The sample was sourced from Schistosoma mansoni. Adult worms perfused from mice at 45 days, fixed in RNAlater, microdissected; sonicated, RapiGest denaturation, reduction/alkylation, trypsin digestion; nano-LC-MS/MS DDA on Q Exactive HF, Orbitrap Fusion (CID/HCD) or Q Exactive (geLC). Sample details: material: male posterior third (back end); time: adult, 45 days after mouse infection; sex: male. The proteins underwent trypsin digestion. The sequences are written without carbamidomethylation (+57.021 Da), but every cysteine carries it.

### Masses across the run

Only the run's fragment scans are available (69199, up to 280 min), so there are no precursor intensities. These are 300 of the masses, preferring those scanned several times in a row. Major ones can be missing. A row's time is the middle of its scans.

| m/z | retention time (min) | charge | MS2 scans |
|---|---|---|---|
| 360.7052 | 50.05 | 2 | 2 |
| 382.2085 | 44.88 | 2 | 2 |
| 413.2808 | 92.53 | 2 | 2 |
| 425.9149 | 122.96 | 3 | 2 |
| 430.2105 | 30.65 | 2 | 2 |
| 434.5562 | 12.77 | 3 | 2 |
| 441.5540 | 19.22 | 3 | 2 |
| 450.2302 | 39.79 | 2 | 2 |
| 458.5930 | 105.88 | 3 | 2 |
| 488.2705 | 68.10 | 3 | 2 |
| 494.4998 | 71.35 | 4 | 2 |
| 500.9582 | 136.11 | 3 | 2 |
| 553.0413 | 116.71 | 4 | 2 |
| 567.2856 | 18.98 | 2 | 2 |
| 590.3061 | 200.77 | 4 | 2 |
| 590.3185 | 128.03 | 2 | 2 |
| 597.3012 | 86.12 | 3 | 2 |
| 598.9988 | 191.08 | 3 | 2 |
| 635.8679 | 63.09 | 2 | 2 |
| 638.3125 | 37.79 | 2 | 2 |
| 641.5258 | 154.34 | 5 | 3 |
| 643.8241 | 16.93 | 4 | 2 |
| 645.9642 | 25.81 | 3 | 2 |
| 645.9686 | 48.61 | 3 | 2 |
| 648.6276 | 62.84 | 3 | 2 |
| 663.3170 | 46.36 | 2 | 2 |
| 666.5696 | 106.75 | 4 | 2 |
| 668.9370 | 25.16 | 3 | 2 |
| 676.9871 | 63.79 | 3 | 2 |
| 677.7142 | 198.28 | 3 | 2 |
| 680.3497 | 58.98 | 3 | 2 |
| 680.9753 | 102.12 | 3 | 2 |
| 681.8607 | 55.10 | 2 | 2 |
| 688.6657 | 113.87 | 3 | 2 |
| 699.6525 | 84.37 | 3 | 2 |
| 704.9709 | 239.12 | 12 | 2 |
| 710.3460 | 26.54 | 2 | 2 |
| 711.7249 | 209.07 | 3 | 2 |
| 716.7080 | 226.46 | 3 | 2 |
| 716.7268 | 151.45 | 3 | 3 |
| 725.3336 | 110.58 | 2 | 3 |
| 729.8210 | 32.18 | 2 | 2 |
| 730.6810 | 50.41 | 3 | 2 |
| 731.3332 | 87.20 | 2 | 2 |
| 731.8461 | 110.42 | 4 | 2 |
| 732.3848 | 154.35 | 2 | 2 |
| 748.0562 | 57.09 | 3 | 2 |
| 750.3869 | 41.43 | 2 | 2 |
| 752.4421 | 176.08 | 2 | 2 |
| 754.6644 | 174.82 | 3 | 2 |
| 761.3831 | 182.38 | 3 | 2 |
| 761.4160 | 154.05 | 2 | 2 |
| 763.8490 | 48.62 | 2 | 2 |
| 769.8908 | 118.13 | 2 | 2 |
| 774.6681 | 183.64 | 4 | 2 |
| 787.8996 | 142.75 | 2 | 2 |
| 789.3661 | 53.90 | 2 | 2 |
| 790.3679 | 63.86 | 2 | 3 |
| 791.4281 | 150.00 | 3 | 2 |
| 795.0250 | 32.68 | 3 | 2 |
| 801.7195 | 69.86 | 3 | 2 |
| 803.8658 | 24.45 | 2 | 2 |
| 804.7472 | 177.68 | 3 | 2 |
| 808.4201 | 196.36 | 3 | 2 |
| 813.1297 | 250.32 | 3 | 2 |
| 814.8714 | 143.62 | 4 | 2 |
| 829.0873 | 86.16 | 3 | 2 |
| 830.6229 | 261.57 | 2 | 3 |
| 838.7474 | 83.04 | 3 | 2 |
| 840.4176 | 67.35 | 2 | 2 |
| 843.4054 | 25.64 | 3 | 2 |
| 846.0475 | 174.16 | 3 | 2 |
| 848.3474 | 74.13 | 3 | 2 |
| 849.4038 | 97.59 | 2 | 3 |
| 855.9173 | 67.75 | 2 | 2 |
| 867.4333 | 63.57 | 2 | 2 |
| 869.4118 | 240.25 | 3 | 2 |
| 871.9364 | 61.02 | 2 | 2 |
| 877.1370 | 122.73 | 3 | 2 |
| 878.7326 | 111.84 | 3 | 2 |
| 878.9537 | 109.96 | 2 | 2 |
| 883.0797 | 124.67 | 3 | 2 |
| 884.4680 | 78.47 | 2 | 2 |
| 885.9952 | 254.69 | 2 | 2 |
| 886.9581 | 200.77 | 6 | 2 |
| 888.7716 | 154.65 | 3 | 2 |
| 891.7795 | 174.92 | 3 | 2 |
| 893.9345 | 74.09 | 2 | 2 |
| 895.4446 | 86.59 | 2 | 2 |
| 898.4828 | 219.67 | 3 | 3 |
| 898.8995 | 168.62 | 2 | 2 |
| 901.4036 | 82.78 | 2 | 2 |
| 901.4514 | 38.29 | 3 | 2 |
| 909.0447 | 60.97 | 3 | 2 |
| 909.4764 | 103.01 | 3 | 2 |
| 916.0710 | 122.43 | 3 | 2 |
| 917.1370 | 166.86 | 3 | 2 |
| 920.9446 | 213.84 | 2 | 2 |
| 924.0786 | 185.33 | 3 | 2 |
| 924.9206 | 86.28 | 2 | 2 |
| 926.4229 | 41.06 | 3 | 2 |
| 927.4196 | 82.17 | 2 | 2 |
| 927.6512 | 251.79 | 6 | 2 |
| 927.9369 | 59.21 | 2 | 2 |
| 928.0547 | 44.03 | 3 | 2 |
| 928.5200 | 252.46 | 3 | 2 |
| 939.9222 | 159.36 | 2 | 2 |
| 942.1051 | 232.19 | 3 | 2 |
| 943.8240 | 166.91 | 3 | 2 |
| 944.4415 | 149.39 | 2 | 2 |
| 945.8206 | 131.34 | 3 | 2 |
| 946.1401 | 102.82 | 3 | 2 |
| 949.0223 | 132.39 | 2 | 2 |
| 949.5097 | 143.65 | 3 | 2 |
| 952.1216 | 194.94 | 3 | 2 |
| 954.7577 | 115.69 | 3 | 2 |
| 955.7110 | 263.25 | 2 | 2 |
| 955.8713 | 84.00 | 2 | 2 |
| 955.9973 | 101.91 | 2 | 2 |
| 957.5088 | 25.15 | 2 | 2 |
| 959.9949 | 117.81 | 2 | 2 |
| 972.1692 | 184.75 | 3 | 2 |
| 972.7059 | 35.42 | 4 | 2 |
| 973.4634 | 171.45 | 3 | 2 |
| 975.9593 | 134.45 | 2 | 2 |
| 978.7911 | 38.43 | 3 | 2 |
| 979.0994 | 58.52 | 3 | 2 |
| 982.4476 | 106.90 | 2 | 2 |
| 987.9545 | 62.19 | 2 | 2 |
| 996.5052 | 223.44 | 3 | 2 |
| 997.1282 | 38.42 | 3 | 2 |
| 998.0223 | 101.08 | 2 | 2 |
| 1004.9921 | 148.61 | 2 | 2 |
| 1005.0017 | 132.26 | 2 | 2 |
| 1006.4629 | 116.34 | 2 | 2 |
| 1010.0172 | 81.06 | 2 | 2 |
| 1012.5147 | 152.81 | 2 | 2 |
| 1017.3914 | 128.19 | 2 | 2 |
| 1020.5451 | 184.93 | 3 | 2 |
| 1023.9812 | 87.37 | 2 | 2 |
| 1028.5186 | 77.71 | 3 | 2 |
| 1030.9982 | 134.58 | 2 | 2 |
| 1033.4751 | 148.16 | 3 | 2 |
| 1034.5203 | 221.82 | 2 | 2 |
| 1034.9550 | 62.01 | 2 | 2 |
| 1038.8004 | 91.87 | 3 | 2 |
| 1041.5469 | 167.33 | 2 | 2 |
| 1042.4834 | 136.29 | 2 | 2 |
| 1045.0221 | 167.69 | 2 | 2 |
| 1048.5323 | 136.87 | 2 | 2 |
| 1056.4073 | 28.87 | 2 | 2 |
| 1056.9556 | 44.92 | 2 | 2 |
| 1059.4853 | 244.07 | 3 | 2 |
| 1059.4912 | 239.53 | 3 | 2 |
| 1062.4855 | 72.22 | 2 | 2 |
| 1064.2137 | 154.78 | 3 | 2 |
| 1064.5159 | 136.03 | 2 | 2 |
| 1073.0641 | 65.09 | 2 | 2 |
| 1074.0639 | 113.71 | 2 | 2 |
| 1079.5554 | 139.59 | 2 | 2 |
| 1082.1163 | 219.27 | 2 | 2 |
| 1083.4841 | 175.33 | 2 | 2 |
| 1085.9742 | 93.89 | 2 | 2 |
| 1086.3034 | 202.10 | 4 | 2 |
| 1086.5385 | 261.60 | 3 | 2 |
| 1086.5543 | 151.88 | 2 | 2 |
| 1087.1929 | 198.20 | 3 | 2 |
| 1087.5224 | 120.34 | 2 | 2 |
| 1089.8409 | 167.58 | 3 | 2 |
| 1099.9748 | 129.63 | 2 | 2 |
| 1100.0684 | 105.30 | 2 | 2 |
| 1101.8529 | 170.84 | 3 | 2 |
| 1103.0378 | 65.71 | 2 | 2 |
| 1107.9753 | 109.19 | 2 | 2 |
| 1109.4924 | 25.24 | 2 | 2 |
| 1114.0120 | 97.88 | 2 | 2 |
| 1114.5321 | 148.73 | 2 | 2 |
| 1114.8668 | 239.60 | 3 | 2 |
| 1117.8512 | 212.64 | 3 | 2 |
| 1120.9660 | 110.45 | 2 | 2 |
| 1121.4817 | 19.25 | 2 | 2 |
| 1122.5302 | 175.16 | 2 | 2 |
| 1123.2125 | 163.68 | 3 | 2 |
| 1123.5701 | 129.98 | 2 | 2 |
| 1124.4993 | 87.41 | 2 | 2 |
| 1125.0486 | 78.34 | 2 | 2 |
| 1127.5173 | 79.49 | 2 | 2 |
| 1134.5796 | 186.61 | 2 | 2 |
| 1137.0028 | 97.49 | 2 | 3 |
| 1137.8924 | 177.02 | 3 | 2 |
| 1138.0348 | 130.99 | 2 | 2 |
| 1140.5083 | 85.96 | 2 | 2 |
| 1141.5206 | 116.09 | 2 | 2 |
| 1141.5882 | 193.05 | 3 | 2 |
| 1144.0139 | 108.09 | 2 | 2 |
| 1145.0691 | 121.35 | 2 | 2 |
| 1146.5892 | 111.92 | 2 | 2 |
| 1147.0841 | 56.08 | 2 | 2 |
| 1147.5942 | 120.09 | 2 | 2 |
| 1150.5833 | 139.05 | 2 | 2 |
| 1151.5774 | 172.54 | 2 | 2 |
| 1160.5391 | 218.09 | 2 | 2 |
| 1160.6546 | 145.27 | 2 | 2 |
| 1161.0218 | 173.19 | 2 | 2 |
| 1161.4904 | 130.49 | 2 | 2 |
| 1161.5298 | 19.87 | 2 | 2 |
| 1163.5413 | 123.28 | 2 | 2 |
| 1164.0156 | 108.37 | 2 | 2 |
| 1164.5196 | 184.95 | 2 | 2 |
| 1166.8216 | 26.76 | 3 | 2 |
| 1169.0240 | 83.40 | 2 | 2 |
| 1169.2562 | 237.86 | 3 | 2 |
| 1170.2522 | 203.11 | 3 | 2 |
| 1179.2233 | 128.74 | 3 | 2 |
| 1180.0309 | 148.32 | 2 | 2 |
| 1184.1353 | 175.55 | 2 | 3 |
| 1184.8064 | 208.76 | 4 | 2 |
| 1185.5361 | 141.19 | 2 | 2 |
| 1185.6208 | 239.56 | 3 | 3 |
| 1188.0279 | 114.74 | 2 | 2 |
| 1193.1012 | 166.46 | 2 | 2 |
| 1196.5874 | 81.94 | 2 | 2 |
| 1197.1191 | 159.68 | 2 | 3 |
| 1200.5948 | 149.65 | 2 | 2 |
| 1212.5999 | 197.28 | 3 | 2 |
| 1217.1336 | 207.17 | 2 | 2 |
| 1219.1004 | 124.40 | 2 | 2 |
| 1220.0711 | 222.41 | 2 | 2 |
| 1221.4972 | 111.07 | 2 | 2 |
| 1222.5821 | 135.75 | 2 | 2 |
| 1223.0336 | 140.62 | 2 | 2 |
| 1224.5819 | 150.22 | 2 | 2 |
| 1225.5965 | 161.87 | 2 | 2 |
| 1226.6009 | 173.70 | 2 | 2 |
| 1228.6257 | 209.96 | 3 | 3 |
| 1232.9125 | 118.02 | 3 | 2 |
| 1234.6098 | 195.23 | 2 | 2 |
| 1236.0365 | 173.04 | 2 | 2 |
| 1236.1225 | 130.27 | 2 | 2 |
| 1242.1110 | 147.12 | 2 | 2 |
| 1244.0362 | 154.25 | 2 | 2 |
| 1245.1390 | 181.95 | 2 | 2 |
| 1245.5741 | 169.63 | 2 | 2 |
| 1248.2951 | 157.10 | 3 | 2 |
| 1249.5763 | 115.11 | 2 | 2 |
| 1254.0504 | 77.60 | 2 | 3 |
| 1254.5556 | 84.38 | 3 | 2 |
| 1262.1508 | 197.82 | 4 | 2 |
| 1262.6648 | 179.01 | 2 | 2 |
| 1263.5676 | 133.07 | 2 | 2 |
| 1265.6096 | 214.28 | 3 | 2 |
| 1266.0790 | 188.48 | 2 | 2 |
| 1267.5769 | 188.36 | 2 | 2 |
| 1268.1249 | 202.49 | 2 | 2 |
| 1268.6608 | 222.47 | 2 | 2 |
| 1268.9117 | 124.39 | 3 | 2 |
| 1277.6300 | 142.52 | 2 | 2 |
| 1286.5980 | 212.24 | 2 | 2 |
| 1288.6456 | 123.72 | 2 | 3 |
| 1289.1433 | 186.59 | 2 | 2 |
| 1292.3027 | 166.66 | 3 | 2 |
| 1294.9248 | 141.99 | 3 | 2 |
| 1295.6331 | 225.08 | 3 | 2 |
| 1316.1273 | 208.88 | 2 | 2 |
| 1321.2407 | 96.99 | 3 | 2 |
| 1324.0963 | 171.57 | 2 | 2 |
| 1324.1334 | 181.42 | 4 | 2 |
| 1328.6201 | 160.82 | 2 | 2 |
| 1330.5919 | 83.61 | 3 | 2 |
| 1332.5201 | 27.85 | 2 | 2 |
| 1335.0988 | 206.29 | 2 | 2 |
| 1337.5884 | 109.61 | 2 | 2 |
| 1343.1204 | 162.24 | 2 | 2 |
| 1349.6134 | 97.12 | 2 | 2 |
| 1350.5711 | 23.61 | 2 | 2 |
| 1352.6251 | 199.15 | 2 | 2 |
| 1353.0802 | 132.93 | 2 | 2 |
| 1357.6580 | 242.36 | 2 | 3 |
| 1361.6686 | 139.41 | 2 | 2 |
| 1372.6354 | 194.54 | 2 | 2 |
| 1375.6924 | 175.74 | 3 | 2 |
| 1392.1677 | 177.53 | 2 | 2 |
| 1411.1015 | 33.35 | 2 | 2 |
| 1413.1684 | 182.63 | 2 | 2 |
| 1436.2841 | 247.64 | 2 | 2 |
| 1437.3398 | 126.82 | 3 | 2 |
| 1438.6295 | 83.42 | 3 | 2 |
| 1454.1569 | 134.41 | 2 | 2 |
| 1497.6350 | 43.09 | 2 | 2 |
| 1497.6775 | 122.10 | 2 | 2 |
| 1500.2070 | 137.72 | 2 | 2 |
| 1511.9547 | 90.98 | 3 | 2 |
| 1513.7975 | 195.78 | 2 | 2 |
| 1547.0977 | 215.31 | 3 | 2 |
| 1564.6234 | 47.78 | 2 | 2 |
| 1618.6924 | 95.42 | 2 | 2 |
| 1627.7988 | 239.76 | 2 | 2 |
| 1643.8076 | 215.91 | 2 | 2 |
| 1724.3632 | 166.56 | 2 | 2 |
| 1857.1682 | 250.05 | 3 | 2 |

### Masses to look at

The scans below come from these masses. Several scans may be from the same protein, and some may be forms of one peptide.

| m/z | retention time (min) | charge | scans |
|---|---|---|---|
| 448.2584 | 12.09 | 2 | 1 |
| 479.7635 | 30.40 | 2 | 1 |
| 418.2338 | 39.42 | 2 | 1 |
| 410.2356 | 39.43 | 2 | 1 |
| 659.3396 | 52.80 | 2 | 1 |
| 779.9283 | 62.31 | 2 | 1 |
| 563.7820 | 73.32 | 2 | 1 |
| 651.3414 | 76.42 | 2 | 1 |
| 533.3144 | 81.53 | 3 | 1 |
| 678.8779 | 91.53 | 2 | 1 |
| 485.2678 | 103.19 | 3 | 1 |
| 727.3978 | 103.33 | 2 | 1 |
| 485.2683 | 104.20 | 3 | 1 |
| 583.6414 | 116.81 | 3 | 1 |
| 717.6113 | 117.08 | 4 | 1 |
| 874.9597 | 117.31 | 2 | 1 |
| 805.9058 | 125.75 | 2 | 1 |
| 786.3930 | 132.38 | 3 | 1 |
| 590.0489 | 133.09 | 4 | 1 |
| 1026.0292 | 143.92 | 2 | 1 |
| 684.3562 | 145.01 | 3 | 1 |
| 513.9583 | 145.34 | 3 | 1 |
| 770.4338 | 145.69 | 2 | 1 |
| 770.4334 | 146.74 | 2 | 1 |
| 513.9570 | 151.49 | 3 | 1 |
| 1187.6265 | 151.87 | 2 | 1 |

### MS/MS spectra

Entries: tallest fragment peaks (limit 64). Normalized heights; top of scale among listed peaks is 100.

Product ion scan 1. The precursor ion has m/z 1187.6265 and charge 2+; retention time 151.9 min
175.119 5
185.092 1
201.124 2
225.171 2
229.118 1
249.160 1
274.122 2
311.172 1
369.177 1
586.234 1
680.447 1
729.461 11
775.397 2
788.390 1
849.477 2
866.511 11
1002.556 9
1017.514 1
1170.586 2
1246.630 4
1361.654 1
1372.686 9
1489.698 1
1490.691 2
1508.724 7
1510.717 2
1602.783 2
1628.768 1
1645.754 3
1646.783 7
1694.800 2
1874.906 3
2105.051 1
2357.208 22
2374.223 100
Explained peaks:
175.119: y1+ +R
729.461: y6+
1002.556: y9+ +SAD
1508.724: y14+
1694.800: y16+ +AD
2105.051: y20+
680.447: b6+
866.511: b8+ +AD
1372.686: b13+
849.477: b8-NH3+
1628.768: b16-NH3+
2374.223: parent+
Sequences that fit:
1) RLPSIIADNGGYDSADLISQLR: fairly confident, 90%
Protein: T-complex protein 1 subunit beta (G4VQK1)

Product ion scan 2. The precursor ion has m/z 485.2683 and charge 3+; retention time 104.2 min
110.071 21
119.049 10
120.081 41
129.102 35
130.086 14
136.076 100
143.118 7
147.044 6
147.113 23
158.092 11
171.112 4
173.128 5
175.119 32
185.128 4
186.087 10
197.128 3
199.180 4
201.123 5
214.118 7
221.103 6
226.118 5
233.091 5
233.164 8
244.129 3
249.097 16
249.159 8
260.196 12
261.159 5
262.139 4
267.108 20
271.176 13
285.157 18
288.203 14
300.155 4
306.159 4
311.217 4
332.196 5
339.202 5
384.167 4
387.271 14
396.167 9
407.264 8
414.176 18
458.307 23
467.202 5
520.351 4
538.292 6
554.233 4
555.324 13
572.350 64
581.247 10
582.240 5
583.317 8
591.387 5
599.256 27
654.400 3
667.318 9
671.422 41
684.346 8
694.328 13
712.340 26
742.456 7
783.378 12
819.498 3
Explained peaks:
175.119: y1+ +R
288.203: y2+ +L
387.271: y3+ +V
458.307: y4+ +A
572.350: y5+ +N
671.422: y6+ +V
742.456: y7+ +A
267.108: b2+ +EH
414.176: b3+ +F
599.256: b5+ +AN
712.340: b6+ +L
783.378: b7+ +A
158.092: y1-NH3+
271.176: y2-NH3+
555.324: y5-NH3+
249.097: b2-H2O+
396.167: b3-H2O+
467.202: b4-H2O+
581.247: b5-H2O+
694.328: b6-H2O+
684.346: a6+
143.118: int. AV-CO
171.112: int. AV
185.128: int. LA
186.087: int. AN
214.118: int. VN
285.157: int. AVN
110.071: immonium H
120.081: immonium F
Sequences that fit:
1) EHFANLAVNAVLR: confident, 99%
Protein: T-complex protein 1 subunit beta (G4VQK1)

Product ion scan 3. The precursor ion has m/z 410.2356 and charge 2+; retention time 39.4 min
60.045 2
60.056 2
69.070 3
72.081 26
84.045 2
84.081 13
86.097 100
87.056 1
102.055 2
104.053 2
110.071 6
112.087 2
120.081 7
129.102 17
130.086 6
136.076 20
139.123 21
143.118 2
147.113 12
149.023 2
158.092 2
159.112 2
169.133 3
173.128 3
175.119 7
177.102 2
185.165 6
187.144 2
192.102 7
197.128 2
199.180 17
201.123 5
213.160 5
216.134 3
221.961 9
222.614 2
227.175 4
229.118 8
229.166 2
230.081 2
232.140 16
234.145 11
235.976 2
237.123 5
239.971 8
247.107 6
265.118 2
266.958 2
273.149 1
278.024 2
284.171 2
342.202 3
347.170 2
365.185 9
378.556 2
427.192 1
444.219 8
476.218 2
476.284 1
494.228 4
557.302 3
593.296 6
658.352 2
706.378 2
Explained peaks:
147.113: y1+ +K
234.145: y2+ +S
365.185: y3+ +M
494.228: y4+ +E
593.296: y5+ +V
706.378: y6+ +L
227.175: b2+ +IL
129.102: y1-H2O+
130.086: y1-NH3+
216.134: y2-H2O+
347.170: y3-H2O+
476.218: y4-H2O+
199.180: a2+
185.165: int. LV-CO
201.123: int. VE-CO
213.160: int. LV
229.118: int. VE
342.202: int. LVE
60.045: immonium S
72.081: immonium V
84.045: immonium E-H2O
84.081: immonium K-NH3
86.097: immonium L/I
102.055: immonium E
104.053: immonium M
Sequences that fit:
1) ILVEMSK: confident, 99%
Protein: T-complex protein 1 subunit beta (G4VQK1)

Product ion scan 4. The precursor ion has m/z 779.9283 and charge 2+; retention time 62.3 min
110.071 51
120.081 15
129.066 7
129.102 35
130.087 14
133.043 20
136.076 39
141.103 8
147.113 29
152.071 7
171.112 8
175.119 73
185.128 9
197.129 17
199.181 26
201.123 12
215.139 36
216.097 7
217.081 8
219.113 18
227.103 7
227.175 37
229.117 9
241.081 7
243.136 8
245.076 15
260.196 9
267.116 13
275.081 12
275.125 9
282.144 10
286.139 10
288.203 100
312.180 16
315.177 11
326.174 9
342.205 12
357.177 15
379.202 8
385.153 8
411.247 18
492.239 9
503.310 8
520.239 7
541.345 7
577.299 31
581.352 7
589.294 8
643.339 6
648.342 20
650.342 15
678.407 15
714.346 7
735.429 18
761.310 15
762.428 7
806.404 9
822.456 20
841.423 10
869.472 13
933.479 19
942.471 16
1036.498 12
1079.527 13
Explained peaks:
147.113: y1+ +K
260.196: y2+ +I
503.310: y4+ +DK
933.479: y8+
227.175: b2+ +IL
650.342: b12++
129.102: y1-H2O+
130.087: y1-NH3+
869.472: y8-CH4SO+
199.181: a2+
Sequences that fit:
1) ILIANTPM(ox)DADKIK: fairly confident, 90%
Protein: T-complex protein 1 subunit beta (G4VQK1)

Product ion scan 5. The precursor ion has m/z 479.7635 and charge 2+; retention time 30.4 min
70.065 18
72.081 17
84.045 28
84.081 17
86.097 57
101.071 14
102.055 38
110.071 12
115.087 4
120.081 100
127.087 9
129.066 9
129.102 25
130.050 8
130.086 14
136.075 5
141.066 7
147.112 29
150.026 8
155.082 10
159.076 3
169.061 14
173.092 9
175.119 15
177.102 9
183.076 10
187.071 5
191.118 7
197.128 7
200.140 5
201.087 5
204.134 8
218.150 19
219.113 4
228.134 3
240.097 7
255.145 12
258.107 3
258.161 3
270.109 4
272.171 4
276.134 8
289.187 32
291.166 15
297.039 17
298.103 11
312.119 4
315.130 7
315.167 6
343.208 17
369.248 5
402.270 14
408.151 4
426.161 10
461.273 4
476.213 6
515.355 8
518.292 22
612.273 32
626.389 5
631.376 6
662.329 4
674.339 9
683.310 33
Explained peaks:
147.112: y1+ +K
218.150: y2+ +A
289.187: y3+ +A
402.270: y4+ +I
515.355: y5+ +L
187.071: b2+ +EG
129.102: y1-H2O+
130.086: y1-NH3+
200.140: y2-H2O+
626.389: y6-NH3+
169.061: b2-H2O+
298.103: b3-H2O+
426.161: b4-H2O+
102.055: a1+
159.076: a2+
315.130: int. GEQ
369.248: int. LIAA
84.045: immonium E-H2O
84.081: immonium K-NH3
86.097: immonium L/I
101.071: immonium Q
Sequences that fit:
1) EGEQLIAAK: confident, 99%
Protein: T-complex protein 1 subunit beta (G4VQK1)

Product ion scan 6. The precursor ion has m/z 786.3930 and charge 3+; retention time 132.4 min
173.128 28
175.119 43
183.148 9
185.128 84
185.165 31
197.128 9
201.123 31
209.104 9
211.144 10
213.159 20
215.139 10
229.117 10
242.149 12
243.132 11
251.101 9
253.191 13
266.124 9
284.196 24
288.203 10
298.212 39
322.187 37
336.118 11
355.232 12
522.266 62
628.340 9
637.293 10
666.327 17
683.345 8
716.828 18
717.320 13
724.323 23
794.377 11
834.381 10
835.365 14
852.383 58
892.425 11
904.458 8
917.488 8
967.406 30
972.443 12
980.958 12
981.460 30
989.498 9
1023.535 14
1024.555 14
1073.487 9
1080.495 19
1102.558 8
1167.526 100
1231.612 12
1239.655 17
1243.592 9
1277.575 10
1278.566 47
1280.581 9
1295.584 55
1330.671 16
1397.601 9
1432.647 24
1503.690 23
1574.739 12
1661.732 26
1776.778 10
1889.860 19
Explained peaks:
175.119: y1+ +R
322.187: y2+ +F
522.266: y4+ +AE
637.293: y5+ +D
724.323: y6+ +S
852.383: y7+ +Q
967.406: y8+ +D
1080.495: y9+ +L
1167.526: y10+ +S
1295.584: y11+ +Q
1432.647: y12+ +H
716.828: y12++
1503.690: y13+ +A
1776.778: y16+ +DSA
1889.860: y17+ +L
980.958: y18++ +A
185.128: b2+ +LA
298.212: b3+ +L
834.381: y7-H2O+
835.365: y7-NH3+
1277.575: y11-H2O+
1278.566: y11-NH3+
972.443: y18-NH3++
173.128: int. SL-CO
185.165: int. LV-CO
201.123: int. SL
209.104: int. AH
213.159: int. LV
229.117: int. LD
266.124: int. HQ
284.196: int. ALV
355.232: int. ALVA
Sequences that fit:
1) LALVALDSAAHQSLDQSDAEFR: confident, 99%
Protein: T-complex protein 1 subunit beta (G4VQK1)

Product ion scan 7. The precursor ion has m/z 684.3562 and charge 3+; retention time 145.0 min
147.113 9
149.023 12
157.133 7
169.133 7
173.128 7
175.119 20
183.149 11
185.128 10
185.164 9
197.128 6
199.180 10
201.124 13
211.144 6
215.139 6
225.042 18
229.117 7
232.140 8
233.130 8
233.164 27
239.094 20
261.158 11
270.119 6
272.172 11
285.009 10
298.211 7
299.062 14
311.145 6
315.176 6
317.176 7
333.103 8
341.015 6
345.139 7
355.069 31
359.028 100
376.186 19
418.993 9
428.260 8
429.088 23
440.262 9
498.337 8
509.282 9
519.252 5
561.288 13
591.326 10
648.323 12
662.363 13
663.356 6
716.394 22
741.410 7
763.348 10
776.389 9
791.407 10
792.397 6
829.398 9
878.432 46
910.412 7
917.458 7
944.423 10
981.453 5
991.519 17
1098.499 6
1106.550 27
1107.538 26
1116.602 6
Explained peaks:
147.113: y1+ +K
561.288: y5+
648.323: y6+ +S
763.348: y7+ +D
910.412: y8+ +F
1098.499: y10+ +ST
185.128: b2+ +LA
298.211: b3+ +L
498.337: b5+ +VT
741.410: b8+ +GGE
317.176: y3-H2O+
157.133: a2+
Sequences that fit:
1) LALVTGGEIVSTFDSPETSK: fairly confident, 90%
Protein: T-complex protein 1 subunit beta (G4VQK1)

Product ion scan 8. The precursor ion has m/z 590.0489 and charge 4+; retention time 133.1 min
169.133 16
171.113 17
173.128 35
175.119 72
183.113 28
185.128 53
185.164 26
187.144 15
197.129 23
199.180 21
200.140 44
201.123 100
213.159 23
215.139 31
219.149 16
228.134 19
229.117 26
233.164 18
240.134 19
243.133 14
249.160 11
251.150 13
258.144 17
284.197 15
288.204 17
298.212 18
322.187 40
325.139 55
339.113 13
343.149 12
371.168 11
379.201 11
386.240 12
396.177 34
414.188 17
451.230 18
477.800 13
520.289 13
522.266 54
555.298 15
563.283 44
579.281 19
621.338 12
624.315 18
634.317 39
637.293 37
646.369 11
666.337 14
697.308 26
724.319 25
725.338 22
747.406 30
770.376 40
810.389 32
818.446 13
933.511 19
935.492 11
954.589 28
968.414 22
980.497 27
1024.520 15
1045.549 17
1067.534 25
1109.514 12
Same neutral mass as scan 6, in a different charge state. Recurring here: scan 6's b2+, b3+, y1+, y2+, y4+, y5+ and y6+.
Explained peaks:
175.119: y1+ +R
322.187: y2+ +F
451.230: y3+ +E
522.266: y4+ +A
637.293: y5+ +D
724.319: y6+ +S
185.128: b2+ +LA
298.212: b3+ +L
284.197: int. ALV
Sequences that fit:
1) LALVALDSAAHQSLDQSDAEFR: fairly confident, 90%
Protein: T-complex protein 1 subunit beta (G4VQK1)

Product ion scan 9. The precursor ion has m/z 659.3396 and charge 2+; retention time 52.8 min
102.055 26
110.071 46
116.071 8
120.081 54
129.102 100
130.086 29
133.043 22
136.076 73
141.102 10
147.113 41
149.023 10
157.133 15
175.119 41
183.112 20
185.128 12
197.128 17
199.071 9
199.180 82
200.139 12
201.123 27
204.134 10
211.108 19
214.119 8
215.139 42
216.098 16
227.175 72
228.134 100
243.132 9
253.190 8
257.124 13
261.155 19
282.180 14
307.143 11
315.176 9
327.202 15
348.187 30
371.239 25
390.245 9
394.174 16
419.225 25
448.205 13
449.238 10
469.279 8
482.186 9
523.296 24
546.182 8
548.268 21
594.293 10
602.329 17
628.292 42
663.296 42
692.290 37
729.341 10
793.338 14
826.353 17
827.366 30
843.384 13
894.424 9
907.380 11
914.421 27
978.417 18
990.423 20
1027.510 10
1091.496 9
Relative to scan 4, this peptide measures about 241.18 Da lighter. The peaks in common include scan 4's b2+ and y1+. Shifted by that mass: that scan's y8+ to 692.290 (y6+ here).
Explained peaks:
147.113: y1+ +K
448.205: y4+ +DAD
692.290: y6+ +PM(ox)
793.338: y7+ +T
907.380: y8+ +N
978.417: y9+ +A
1091.496: y10+ +I
227.175: b2+ +IL
129.102: y1-H2O+
130.086: y1-NH3+
628.292: y6-CH4SO+
729.341: y7-CH4SO+
843.384: y8-CH4SO+
914.421: y9-CH4SO+
1027.510: y10-CH4SO+
199.180: a2+
546.182: int. PM(ox)DAD
Sequences that fit:
1) ILIANTPM(ox)DADK: confident, 99%
Protein: T-complex protein 1 subunit beta (G4VQK1)

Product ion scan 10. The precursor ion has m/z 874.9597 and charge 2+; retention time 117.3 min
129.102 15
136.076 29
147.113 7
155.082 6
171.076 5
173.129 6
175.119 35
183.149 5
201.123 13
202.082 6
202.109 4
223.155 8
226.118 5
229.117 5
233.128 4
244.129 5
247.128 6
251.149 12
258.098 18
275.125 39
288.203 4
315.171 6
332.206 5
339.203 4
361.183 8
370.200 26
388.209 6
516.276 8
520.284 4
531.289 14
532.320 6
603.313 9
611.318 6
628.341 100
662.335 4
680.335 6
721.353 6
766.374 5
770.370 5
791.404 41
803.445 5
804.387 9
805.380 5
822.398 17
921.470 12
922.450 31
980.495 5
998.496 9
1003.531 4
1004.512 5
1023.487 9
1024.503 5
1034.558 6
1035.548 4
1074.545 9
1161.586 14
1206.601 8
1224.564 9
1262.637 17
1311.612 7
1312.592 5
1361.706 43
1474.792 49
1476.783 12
Explained peaks:
175.119: y1+ +R
288.203: y2+ +I
532.320: y4+ +MI
803.445: y7+ +AAE
1003.531: y9+ +AE
1161.586: y11+ +SA
1262.637: y12+ +T
1361.706: y13+ +V
1474.792: y14+ +L
275.125: b2+ +HH
388.209: b3+ +L
370.200: b3-H2O+
247.128: a2+
Sequences that fit:
1) HHLVTSAAEAAEMIIR: confident, 99%
Protein: T-complex protein 1 subunit beta (G4VQK1)
Likely interfering peptide: GHEDKIPISIDNVPETIYSPSNAK [z=3] - y1+ 147.113, y5+ 516.276, y6+ 603.313, b6+ 680.335, y7+ 766.374, y11+ 1206.601

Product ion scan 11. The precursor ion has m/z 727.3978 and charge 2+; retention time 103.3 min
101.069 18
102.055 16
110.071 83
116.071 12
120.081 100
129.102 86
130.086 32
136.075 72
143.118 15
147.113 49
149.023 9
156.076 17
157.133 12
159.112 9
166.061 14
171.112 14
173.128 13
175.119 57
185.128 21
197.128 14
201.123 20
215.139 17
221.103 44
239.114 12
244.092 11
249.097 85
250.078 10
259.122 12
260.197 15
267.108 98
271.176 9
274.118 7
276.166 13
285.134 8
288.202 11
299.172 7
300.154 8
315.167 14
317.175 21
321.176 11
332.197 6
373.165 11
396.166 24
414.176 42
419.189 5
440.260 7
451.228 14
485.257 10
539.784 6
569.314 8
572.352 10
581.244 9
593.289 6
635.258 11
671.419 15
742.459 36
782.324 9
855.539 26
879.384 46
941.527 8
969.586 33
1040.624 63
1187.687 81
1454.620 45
Same neutral mass as scan 2, at another charge. The peaks in common include that scan's b2+, b3+, y1+, y2+, y5+, y6+ and y7+.
Explained peaks:
175.119: y1+ +R
288.202: y2+ +L
572.352: y5+ +NAV
671.419: y6+ +V
742.459: y7+ +A
855.539: y8+ +L
969.586: y9+ +N
1040.624: y10+ +A
1187.687: y11+ +F
267.108: b2+ +EH
414.176: b3+ +F
271.176: y2-NH3+
249.097: b2-H2O+
396.166: b3-H2O+
581.244: b5-H2O+
102.055: a1+
239.114: a2+
143.118: int. AV-CO
157.133: int. LA-CO
171.112: int. AV
185.128: int. LA
285.134: int. HF
299.172: int. ANL
110.071: immonium H
120.081: immonium F
Sequences that fit:
1) EHFANLAVNAVLR: confident, 99%
Protein: T-complex protein 1 subunit beta (G4VQK1)

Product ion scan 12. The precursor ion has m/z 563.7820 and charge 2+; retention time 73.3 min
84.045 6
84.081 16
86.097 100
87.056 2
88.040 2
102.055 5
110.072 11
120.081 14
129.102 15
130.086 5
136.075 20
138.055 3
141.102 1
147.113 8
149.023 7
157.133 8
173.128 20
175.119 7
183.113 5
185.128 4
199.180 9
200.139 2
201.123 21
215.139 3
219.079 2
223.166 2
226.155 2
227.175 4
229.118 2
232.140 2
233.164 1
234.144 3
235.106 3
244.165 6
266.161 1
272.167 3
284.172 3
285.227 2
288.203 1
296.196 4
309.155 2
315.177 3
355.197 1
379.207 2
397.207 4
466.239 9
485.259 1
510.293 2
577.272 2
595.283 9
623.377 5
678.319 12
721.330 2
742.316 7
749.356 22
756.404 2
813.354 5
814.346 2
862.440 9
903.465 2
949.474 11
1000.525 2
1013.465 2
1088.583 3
Explained peaks:
175.119: y1+ +R
232.140: y2+ +G
379.207: y3+ +F
466.239: y4+ +S
595.283: y5+ +E
742.316: y6+ +M(ox)
813.354: y7+ +A
1013.465: y9+ +SL
201.123: b2+ +IS
577.272: y5-H2O+
678.319: y6-CH4SO+
749.356: y7-CH4SO+
862.440: y8-CH4SO+
949.474: y9-CH4SO+
183.113: b2-H2O+
296.196: b3-H2O+
173.128: a2+
157.133: int. LA-CO
185.128: int. LA
219.079: int. AM(ox)
235.106: int. SF
84.045: immonium E-H2O
86.097: immonium L/I
102.055: immonium E
120.081: immonium F
Sequences that fit:
1) ISLAM(ox)ESFGR: confident, 99%
Protein: T-complex protein 1 subunit beta (G4VQK1)

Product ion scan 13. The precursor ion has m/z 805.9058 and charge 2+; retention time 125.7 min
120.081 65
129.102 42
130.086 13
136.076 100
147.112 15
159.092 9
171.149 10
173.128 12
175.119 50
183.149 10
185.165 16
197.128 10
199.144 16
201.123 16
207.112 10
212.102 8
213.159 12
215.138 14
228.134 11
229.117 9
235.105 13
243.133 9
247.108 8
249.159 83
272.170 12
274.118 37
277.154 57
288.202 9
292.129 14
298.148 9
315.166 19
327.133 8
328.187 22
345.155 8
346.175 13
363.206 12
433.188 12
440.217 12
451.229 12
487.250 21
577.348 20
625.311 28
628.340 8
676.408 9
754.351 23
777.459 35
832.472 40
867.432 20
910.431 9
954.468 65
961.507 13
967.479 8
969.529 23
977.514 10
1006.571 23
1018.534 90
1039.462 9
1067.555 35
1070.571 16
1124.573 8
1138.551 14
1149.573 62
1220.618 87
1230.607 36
Explained peaks:
175.119: y1+ +R
288.202: y2+ +L
832.472: y7+
961.507: y8+ +E
1018.534: y9+ +G
1149.573: y10+ +M
1220.618: y11+ +A
235.105: b2+ +FS
292.129: b3+ +G
274.118: b3-H2O+
207.112: a2+
228.134: int. GVA
315.166: int. SGVA
120.081: immonium F
Sequences that fit:
1) FSGVAMGEACTIVLR: confident, 99%
Protein: T-complex protein 1 subunit beta (G4VQK1)

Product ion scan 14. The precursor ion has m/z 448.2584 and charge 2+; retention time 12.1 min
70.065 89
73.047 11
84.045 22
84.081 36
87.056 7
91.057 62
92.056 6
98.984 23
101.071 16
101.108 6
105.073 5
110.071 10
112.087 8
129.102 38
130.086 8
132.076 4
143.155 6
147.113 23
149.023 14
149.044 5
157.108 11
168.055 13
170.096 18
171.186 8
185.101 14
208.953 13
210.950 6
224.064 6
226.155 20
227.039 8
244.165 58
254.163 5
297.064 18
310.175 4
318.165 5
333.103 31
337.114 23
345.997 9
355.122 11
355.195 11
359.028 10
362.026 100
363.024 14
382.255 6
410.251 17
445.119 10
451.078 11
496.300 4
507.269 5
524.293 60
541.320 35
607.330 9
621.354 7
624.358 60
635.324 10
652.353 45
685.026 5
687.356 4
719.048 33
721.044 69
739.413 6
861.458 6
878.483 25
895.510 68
Explained peaks:
147.113: y1+ +K
244.165: y2+ +P
739.413: y7+
254.163: b2+ +RP
410.251: b4+ +GV
524.293: b5+ +N
652.353: b6+ +Q
129.102: y1-H2O+
130.086: y1-NH3+
226.155: y2-H2O+
355.195: y3-NH3+
507.269: b5-NH3+
635.324: b6-NH3+
318.165: b6-NH3++
382.255: a4+
496.300: a5+
624.358: a6+
895.510: parent+
70.065: immonium P
84.045: immonium Q-NH3
84.081: immonium K-NH3
87.056: immonium N
101.071: immonium Q
101.108: immonium K
112.087: immonium R-NH3
Sequences that fit:
1) RPGVNQPK: confident, 99%
Protein: T-complex protein 1 subunit beta (G4VQK1)

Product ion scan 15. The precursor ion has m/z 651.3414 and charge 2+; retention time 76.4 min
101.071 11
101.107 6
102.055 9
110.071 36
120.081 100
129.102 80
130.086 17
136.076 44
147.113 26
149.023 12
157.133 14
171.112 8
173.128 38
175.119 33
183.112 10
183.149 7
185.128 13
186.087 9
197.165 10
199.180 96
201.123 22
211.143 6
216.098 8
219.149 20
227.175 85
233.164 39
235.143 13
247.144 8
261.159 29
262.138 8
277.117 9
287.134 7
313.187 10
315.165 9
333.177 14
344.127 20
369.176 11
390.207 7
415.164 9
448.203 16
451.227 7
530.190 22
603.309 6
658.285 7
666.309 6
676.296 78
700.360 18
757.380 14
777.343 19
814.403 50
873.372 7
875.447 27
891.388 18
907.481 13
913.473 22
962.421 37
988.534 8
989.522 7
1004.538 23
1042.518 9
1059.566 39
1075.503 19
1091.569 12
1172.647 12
Compared with scan 9, the neutral mass is about 16.00 Da lighter. Recurring here: scan 9's b2+, y1+ and y4+. Moved by the same mass: scan 9's y6+ to 676.296, y7+ to 777.343, y8+ to 891.388, y9+ to 962.421, y10+ to 1075.503.
Explained peaks:
147.113: y1+ +K
262.138: y2+ +D
333.177: y3+ +A
448.203: y4+ +D
676.296: y6+ +PM
777.343: y7+ +T
891.388: y8+ +N
962.421: y9+ +A
1075.503: y10+ +I
227.175: b2+ +IL
129.102: y1-H2O+
130.086: y1-NH3+
315.165: y3-H2O+
658.285: y6-H2O+
873.372: y8-H2O+
199.180: a2+
287.134: int. ANT
344.127: int. PMD
415.164: int. PMDA
530.190: int. PMDAD
101.107: immonium K
Sequences that fit:
1) ILIANTPMDADK: confident, 99%
Protein: T-complex protein 1 subunit beta (G4VQK1)

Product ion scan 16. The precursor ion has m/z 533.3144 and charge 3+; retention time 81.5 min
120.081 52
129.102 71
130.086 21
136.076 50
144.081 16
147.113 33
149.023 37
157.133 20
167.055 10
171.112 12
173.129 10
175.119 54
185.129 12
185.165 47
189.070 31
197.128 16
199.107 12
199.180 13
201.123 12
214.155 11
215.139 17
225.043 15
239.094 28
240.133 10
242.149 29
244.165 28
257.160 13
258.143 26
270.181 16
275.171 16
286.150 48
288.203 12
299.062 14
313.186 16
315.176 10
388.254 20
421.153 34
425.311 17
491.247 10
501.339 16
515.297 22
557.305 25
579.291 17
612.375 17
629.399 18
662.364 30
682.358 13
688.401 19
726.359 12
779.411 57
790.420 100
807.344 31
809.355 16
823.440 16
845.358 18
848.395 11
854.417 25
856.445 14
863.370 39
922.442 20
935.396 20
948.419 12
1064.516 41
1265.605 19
Explained peaks:
147.113: y1+ +K
275.171: y2+ +Q
388.254: y3+ +I
501.339: y4+ +I
629.399: y5+ +Q
557.305: b6+
856.445: b9+ +LDA
129.102: y1-H2O+
130.086: y1-NH3+
257.160: y2-H2O+
258.143: y2-NH3+
612.375: y5-NH3+
Sequences that fit:
1) LKGSGNLDAIQIIQK: fairly confident, 90%
Protein: T-complex protein 1 subunit beta (G4VQK1)
Likely interfering peptide: VLGAFGLSM(ox)R [z=2] - y1+ 175.119, b3+ 270.181, y5+ 579.291, y6+ 726.359, y8+ 854.417

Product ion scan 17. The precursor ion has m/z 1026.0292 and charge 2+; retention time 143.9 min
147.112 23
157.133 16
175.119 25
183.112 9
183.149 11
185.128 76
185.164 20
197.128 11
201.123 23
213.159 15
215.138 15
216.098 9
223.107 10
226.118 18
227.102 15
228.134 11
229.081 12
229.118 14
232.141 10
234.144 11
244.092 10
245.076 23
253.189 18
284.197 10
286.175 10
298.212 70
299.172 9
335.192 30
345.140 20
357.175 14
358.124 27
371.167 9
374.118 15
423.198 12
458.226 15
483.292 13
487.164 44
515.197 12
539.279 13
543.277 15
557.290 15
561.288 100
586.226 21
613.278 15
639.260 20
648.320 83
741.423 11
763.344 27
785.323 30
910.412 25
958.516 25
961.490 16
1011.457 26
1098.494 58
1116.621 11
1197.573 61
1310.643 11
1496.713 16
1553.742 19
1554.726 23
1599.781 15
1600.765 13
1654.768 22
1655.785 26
Same neutral mass as scan 7, in a different charge state. The peaks in common include that scan's b2+, b3+, y1+, y5+, y6+, y7+, y8+ and y10+.
Explained peaks:
147.112: y1+ +K
234.144: y2+ +S
335.192: y3+ +T
561.288: y5+ +PE
648.320: y6+ +S
763.344: y7+ +D
910.412: y8+ +F
1011.457: y9+ +T
1098.494: y10+ +S
1197.573: y11+ +V
1310.643: y12+ +I
1496.713: y14+ +GE
1553.742: y15+ +G
1654.768: y16+ +T
185.128: b2+ +LA
298.212: b3+ +L
543.277: y5-H2O+
157.133: a2+
183.112: int. VT-H2O
185.164: int. LV-CO
201.123: int. VT
213.159: int. LV
216.098: int. TGG
227.102: int. PE
244.092: int. GGE
284.197: int. ALV
345.140: int. TGGE
357.175: int. GGEI
1655.785: y16+ M+1
Sequences that fit:
1) LALVTGGEIVSTFDSPETSK: confident, 99%
Protein: T-complex protein 1 subunit beta (G4VQK1)

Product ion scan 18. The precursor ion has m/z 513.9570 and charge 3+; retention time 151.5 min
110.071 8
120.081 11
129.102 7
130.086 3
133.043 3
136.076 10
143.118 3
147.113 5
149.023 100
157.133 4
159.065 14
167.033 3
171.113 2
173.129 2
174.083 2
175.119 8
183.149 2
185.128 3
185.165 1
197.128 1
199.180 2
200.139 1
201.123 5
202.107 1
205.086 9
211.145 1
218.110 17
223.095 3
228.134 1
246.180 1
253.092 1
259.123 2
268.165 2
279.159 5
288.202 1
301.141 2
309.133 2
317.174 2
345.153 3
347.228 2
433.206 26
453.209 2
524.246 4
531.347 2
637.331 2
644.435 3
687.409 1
Explained peaks:
147.113: y1+ +K
246.180: y2+ +V
347.228: y3+ +T
531.347: y5+ +AL
644.435: y6+ +L
201.123: b2+ +SL
453.209: b4+ +HD
524.246: b5+ +A
637.331: b6+ +L
129.102: y1-H2O+
130.086: y1-NH3+
173.129: a2+
110.071: immonium H
133.043: immonium C(cam)
Sequences that fit:
1) SLHDALCVLALTVK: fairly confident, 90%
Protein: T-complex protein 1 subunit beta (G4VQK1)

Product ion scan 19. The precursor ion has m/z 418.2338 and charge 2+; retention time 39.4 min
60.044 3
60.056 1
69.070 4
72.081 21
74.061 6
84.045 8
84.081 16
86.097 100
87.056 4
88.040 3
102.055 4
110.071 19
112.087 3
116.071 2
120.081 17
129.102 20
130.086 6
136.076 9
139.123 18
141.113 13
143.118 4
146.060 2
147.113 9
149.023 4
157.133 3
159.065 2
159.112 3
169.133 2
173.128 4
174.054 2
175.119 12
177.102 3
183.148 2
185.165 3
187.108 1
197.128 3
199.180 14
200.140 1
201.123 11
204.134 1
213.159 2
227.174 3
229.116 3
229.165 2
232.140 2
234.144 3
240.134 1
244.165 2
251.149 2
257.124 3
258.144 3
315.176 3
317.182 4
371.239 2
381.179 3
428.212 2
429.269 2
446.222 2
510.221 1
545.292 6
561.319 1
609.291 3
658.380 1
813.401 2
Against scan 3, the neutral mass is about 16.00 Da heavier. The peaks in common include scan 3's b2+, y1+ and y2+. Moved by the same mass: that scan's y3+ to 381.179, y4+ to 510.221, y5+ to 609.291.
Explained peaks:
147.113: y1+ +K
234.144: y2+ +S
381.179: y3+ +M(ox)
510.221: y4+ +E
609.291: y5+ +V
227.174: b2+ +IL
129.102: y1-H2O+
130.086: y1-NH3+
317.182: y3-CH4SO+
446.222: y4-CH4SO+
545.292: y5-CH4SO+
658.380: y6-CH4SO+
199.180: a2+
60.044: immonium S
72.081: immonium V
84.045: immonium E-H2O
84.081: immonium K-NH3
86.097: immonium L/I
102.055: immonium E
Sequences that fit:
1) ILVEM(ox)SK: confident, 99%
Protein: T-complex protein 1 subunit beta (G4VQK1)

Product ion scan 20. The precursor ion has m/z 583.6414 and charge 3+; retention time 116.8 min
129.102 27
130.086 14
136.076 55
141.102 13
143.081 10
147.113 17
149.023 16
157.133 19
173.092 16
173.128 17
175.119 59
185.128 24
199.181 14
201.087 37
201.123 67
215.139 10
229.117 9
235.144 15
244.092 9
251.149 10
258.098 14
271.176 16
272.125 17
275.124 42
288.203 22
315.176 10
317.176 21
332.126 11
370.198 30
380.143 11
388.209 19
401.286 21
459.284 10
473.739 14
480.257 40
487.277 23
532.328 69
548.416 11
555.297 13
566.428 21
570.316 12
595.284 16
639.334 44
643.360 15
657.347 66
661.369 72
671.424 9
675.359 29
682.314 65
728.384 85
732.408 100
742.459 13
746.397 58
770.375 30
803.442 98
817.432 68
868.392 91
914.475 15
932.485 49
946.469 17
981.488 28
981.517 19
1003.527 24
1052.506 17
The same neutral mass as scan 10, at another charge and at about the same time. Shared peaks include that scan's b2+, b3+, y1+, y2+, y4+, y7+ and y9+.
Explained peaks:
175.119: y1+ +R
288.203: y2+ +I
401.286: y3+ +I
532.328: y4+ +M
661.369: y5+ +E
732.408: y6+ +A
803.442: y7+ +A
932.485: y8+ +E
1003.527: y9+ +A
275.124: b2+ +HH
388.209: b3+ +L
487.277: b4+ +V
675.359: b6+ +TS
746.397: b7+ +A
817.432: b8+ +A
946.469: b9+ +E
473.739: b9++
271.176: y2-NH3+
643.360: y5-H2O+
914.475: y8-H2O+
370.198: b3-H2O+
570.316: b5-H2O+
657.347: b6-H2O+
728.384: b7-H2O+
459.284: a4+
143.081: int. AA
173.092: int. AE-CO
173.128: int. VT-CO
201.087: int. AE
201.123: int. VT
251.149: int. HL
272.125: int. AAE
332.126: int. AEM
Sequences that fit:
1) HHLVTSAAEAAEMIIR: confident, 99%
Protein: T-complex protein 1 subunit beta (G4VQK1)
Likely interfering peptide: LAIWSDSAFR [z=2] - b2+ 185.128, y4+ 480.257, y5+ 595.284, y6+ 682.314, y7+ 868.392

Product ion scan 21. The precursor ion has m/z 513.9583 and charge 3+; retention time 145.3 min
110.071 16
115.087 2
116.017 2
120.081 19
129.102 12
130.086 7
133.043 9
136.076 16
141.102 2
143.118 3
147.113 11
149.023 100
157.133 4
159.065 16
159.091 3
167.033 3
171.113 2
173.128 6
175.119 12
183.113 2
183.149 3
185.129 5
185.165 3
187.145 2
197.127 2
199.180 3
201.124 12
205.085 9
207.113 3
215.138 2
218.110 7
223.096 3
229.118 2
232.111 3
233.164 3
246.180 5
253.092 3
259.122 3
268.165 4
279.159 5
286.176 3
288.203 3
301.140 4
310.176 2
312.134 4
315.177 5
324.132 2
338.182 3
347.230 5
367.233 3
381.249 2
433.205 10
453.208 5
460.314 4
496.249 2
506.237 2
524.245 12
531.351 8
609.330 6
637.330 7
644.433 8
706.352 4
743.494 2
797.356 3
Same precursor as scan 18, but 6 min earlier. Recurring here: that scan's b4+, b5+, b6+, y1+, y2+, y3+, y5+ and y6+.
Explained peaks:
147.113: y1+ +K
246.180: y2+ +V
347.230: y3+ +T
460.314: y4+ +L
531.351: y5+ +A
644.433: y6+ +L
743.494: y7+ +V
201.124: b2+ +SL
338.182: b3+ +H
453.208: b4+ +D
524.245: b5+ +A
637.330: b6+ +L
797.356: b7+ +C
129.102: y1-H2O+
130.086: y1-NH3+
183.113: b2-H2O+
506.237: b5-H2O+
496.249: b9-H2O++
173.128: a2+
268.165: int. ALT-H2O
286.176: int. ALT
324.132: int. HDA
110.071: immonium H
133.043: immonium C(cam)
Sequences that fit:
1) SLHDALCVLALTVK: confident, 99%
Protein: T-complex protein 1 subunit beta (G4VQK1)

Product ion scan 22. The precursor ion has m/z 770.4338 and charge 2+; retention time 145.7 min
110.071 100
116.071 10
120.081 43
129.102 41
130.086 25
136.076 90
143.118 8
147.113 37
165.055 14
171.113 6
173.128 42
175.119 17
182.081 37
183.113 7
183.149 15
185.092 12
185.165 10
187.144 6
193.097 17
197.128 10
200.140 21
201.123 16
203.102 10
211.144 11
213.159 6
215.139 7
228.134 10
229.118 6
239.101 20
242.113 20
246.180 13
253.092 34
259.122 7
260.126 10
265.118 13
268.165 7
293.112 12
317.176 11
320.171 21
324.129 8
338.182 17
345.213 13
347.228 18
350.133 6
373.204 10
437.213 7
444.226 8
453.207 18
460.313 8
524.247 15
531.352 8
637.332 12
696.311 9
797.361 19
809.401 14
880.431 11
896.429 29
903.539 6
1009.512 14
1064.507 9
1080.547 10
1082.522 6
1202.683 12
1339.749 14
Same neutral mass as scan 21, at another charge and at about the same time. Recurring here: scan 21's b5+, b6+, b7+, y1+, y2+, y3+, y4+ and y5+.
Explained peaks:
147.113: y1+ +K
246.180: y2+ +V
347.228: y3+ +T
460.313: y4+ +L
531.352: y5+ +A
903.539: y8+ +CVL
1202.683: y11+ +DAL
1339.749: y12+ +H
201.123: b2+ +SL
338.182: b3+ +H
453.207: b4+ +D
524.247: b5+ +A
637.332: b6+ +L
797.361: b7+ +C
896.429: b8+ +V
1009.512: b9+ +L
1080.547: b10+ +A
129.102: y1-H2O+
130.086: y1-NH3+
183.113: b2-H2O+
320.171: b3-H2O+
173.128: a2+
185.165: int. VL-CO
187.144: int. LT-CO
197.128: int. LT-H2O
213.159: int. VL
215.139: int. LT
253.092: int. HD
324.129: int. HDA
437.213: int. LHDA
444.226: int. ALCV
110.071: immonium H
Sequences that fit:
1) SLHDALCVLALTVK: confident, 99%
Protein: T-complex protein 1 subunit beta (G4VQK1)

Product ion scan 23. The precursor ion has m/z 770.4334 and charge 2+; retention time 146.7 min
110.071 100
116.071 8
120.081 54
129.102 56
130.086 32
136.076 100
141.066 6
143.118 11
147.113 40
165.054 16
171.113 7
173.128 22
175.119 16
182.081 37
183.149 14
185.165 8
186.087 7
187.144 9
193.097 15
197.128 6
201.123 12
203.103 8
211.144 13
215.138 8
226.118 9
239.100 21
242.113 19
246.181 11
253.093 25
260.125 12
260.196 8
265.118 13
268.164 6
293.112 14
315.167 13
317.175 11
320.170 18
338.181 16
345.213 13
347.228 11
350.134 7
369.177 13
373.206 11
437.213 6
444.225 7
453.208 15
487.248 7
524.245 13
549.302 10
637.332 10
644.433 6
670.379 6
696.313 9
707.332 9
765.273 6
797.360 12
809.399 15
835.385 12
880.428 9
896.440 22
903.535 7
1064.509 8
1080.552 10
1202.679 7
Same precursor as scan 22. Shared peaks include scan 22's b6+, b7+, b10+, y1+, y2+, y3+, y8+ and y11+.
Explained peaks:
147.113: y1+ +K
246.181: y2+ +V
347.228: y3+ +T
644.433: y6+ +LAL
903.535: y8+ +CV
1202.679: y11+ +DAL
670.379: y12++ +H
201.123: b2+ +SL
338.181: b3+ +H
453.208: b4+ +D
524.245: b5+ +A
637.332: b6+ +L
797.360: b7+ +C
1080.552: b10+ +VLA
129.102: y1-H2O+
130.086: y1-NH3+
320.170: b3-H2O+
173.128: a2+
437.213: int. LHDA
444.225: int. ALCV
110.071: immonium H
Sequences that fit:
1) SLHDALCVLALTVK: confident, 99%
Protein: T-complex protein 1 subunit beta (G4VQK1)

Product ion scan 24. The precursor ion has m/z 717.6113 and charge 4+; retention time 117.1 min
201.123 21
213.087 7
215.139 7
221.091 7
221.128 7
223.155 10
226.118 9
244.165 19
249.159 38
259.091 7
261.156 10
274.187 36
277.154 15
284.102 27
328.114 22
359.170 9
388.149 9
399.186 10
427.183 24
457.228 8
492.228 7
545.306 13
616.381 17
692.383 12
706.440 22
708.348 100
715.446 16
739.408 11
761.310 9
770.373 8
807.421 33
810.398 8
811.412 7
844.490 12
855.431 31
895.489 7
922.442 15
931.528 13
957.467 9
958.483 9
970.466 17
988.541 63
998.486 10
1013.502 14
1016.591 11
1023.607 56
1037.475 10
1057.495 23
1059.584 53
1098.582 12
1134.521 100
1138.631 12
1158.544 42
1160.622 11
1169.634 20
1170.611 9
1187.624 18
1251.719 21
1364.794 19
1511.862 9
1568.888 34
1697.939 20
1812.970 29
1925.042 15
Explained peaks:
244.165: y2+ +PK
739.408: y7+
1023.607: y9+ +KR
1138.631: y10+ +D
1251.719: y11+ +L
1364.794: y12+ +L
1511.862: y13+ +F
1568.888: y14+ +G
1697.939: y15+ +E
1812.970: y16+ +D
1187.624: y21-H2O++
761.310: b8-H2O+
1037.475: b10-H2O+
Sequences that fit:
1) LGGTM(ox)TDSYLDEGFLLDKRPGVNQPK: fairly confident, 90%
Protein: T-complex protein 1 subunit beta (G4VQK1)
Likely interfering peptide: WNPDDVPYLCR [z=2] - y5+ 708.348, y6+ 807.421, y7+ 922.442, y9+ 1134.521

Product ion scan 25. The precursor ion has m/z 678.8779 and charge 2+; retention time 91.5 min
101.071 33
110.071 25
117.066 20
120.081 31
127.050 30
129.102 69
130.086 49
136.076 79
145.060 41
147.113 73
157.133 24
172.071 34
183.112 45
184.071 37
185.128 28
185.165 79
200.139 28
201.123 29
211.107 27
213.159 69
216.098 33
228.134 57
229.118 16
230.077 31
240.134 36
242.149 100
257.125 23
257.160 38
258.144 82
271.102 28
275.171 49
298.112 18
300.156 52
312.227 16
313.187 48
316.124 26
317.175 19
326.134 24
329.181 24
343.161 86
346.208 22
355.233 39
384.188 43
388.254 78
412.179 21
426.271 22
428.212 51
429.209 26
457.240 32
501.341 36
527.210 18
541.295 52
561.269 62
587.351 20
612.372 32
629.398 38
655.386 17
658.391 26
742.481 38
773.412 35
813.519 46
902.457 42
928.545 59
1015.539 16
Compared with scan 16, the neutral mass is about 241.18 Da lighter. Shared peaks include scan 16's y1+, y2+, y3+, y4+ and y5+. Shifted by that mass: scan 16's b6+ to 316.124 (b4+ here).
Explained peaks:
147.113: y1+ +K
275.171: y2+ +Q
388.254: y3+ +I
501.341: y4+ +I
629.398: y5+ +Q
742.481: y6+ +I
813.519: y7+ +A
928.545: y8+ +D
145.060: b2+ +GS
316.124: b4+ +GN
429.209: b5+ +L
129.102: y1-H2O+
130.086: y1-NH3+
257.160: y2-H2O+
258.144: y2-NH3+
612.372: y5-NH3+
127.050: b2-H2O+
184.071: b3-H2O+
298.112: b4-H2O+
412.179: b5-NH3+
527.210: b6-NH3+
117.066: a2+
300.156: int. LDA
313.187: int. AIQ
343.161: int. NLD
355.233: int. IQI
426.271: int. AIQI
428.212: int. DAIQ
101.071: immonium Q
Sequences that fit:
1) GSGNLDAIQIIQK: confident, 99%
Protein: T-complex protein 1 subunit beta (G4VQK1)

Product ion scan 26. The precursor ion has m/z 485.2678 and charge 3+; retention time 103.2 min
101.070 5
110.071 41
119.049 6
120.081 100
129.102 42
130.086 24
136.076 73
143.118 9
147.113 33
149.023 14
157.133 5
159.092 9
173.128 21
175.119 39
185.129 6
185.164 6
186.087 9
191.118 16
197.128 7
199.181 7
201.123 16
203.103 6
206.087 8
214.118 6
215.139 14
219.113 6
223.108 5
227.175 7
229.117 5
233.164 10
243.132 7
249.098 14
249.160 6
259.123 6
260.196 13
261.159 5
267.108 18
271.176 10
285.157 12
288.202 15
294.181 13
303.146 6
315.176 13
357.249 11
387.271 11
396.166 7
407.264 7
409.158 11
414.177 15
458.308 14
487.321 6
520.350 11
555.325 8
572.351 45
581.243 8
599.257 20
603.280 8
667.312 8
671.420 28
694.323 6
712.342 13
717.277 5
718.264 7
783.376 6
The same neutral mass as scan 11, in a different charge state and at about the same time. Recurring here: scan 11's b2+, b3+, y1+, y2+, y5+ and y6+.
Explained peaks:
175.119: y1+ +R
288.202: y2+ +L
387.271: y3+ +V
458.308: y4+ +A
572.351: y5+ +N
671.420: y6+ +V
267.108: b2+ +EH
414.177: b3+ +F
599.257: b5+ +AN
712.342: b6+ +L
783.376: b7+ +A
271.176: y2-NH3+
555.325: y5-NH3+
249.098: b2-H2O+
396.166: b3-H2O+
581.243: b5-H2O+
694.323: b6-H2O+
157.133: int. LA-CO
185.129: int. LA
186.087: int. AN
191.118: int. FA-CO
214.118: int. VN
219.113: int. FA
285.157: int. AVN
110.071: immonium H
120.081: immonium F
Sequences that fit:
1) EHFANLAVNAVLR: confident, 99%
Protein: T-complex protein 1 subunit beta (G4VQK1)

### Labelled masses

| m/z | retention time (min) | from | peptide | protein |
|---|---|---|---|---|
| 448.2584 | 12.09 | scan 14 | RPGVNQPK | T-complex protein 1 subunit beta (G4VQK1) |
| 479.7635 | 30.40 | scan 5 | EGEQLIAAK | T-complex protein 1 subunit beta (G4VQK1) |
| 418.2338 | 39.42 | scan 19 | ILVEM(ox)SK | T-complex protein 1 subunit beta (G4VQK1) |
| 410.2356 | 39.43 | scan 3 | ILVEMSK | T-complex protein 1 subunit beta (G4VQK1) |
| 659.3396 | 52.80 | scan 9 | ILIANTPM(ox)DADK | T-complex protein 1 subunit beta (G4VQK1) |
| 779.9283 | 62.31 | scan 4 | ILIANTPM(ox)DADKIK | T-complex protein 1 subunit beta (G4VQK1) |
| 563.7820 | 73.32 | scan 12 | ISLAM(ox)ESFGR | T-complex protein 1 subunit beta (G4VQK1) |
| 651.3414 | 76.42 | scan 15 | ILIANTPMDADK | T-complex protein 1 subunit beta (G4VQK1) |
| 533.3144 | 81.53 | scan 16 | LKGSGNLDAIQIIQK | T-complex protein 1 subunit beta (G4VQK1) |
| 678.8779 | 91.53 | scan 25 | GSGNLDAIQIIQK | T-complex protein 1 subunit beta (G4VQK1) |
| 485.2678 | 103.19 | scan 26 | EHFANLAVNAVLR | T-complex protein 1 subunit beta (G4VQK1) |
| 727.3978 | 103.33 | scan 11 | EHFANLAVNAVLR | T-complex protein 1 subunit beta (G4VQK1) |
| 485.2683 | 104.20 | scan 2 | EHFANLAVNAVLR | T-complex protein 1 subunit beta (G4VQK1) |
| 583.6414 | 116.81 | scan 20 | HHLVTSAAEAAEMIIR | T-complex protein 1 subunit beta (G4VQK1) |
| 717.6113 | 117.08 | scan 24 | LGGTM(ox)TDSYLDEGFLLDKRPGVNQPK | T-complex protein 1 subunit beta (G4VQK1) |
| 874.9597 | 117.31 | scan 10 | HHLVTSAAEAAEMIIR | T-complex protein 1 subunit beta (G4VQK1) |
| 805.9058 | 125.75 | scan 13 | FSGVAMGEACTIVLR | T-complex protein 1 subunit beta (G4VQK1) |
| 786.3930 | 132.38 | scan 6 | LALVALDSAAHQSLDQSDAEFR | T-complex protein 1 subunit beta (G4VQK1) |
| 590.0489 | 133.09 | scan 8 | LALVALDSAAHQSLDQSDAEFR | T-complex protein 1 subunit beta (G4VQK1) |
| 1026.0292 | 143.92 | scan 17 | LALVTGGEIVSTFDSPETSK | T-complex protein 1 subunit beta (G4VQK1) |
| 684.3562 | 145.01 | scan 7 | LALVTGGEIVSTFDSPETSK | T-complex protein 1 subunit beta (G4VQK1) |
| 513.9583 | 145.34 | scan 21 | SLHDALCVLALTVK | T-complex protein 1 subunit beta (G4VQK1) |
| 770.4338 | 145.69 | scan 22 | SLHDALCVLALTVK | T-complex protein 1 subunit beta (G4VQK1) |
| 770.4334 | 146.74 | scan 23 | SLHDALCVLALTVK | T-complex protein 1 subunit beta (G4VQK1) |
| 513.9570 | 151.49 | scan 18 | SLHDALCVLALTVK | T-complex protein 1 subunit beta (G4VQK1) |
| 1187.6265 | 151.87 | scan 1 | RLPSIIADNGGYDSADLISQLR | T-complex protein 1 subunit beta (G4VQK1) |

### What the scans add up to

- Scans 1, 2, 3, 4, 5, 6, 7, 8, 9, 10, 11, 12, 13, 14, 15, 16, 17, 18, 19, 20, 21, 22, 23, 24, 25 and 26: 16 peptides of T-complex protein 1 subunit beta (G4VQK1). These scans cover residues 34-40, 63-71, 87-108, 129-182, 189-202, 275-294, 314-328, 341-354, 384-393, 397-418 and 453-468 of its 485 residues.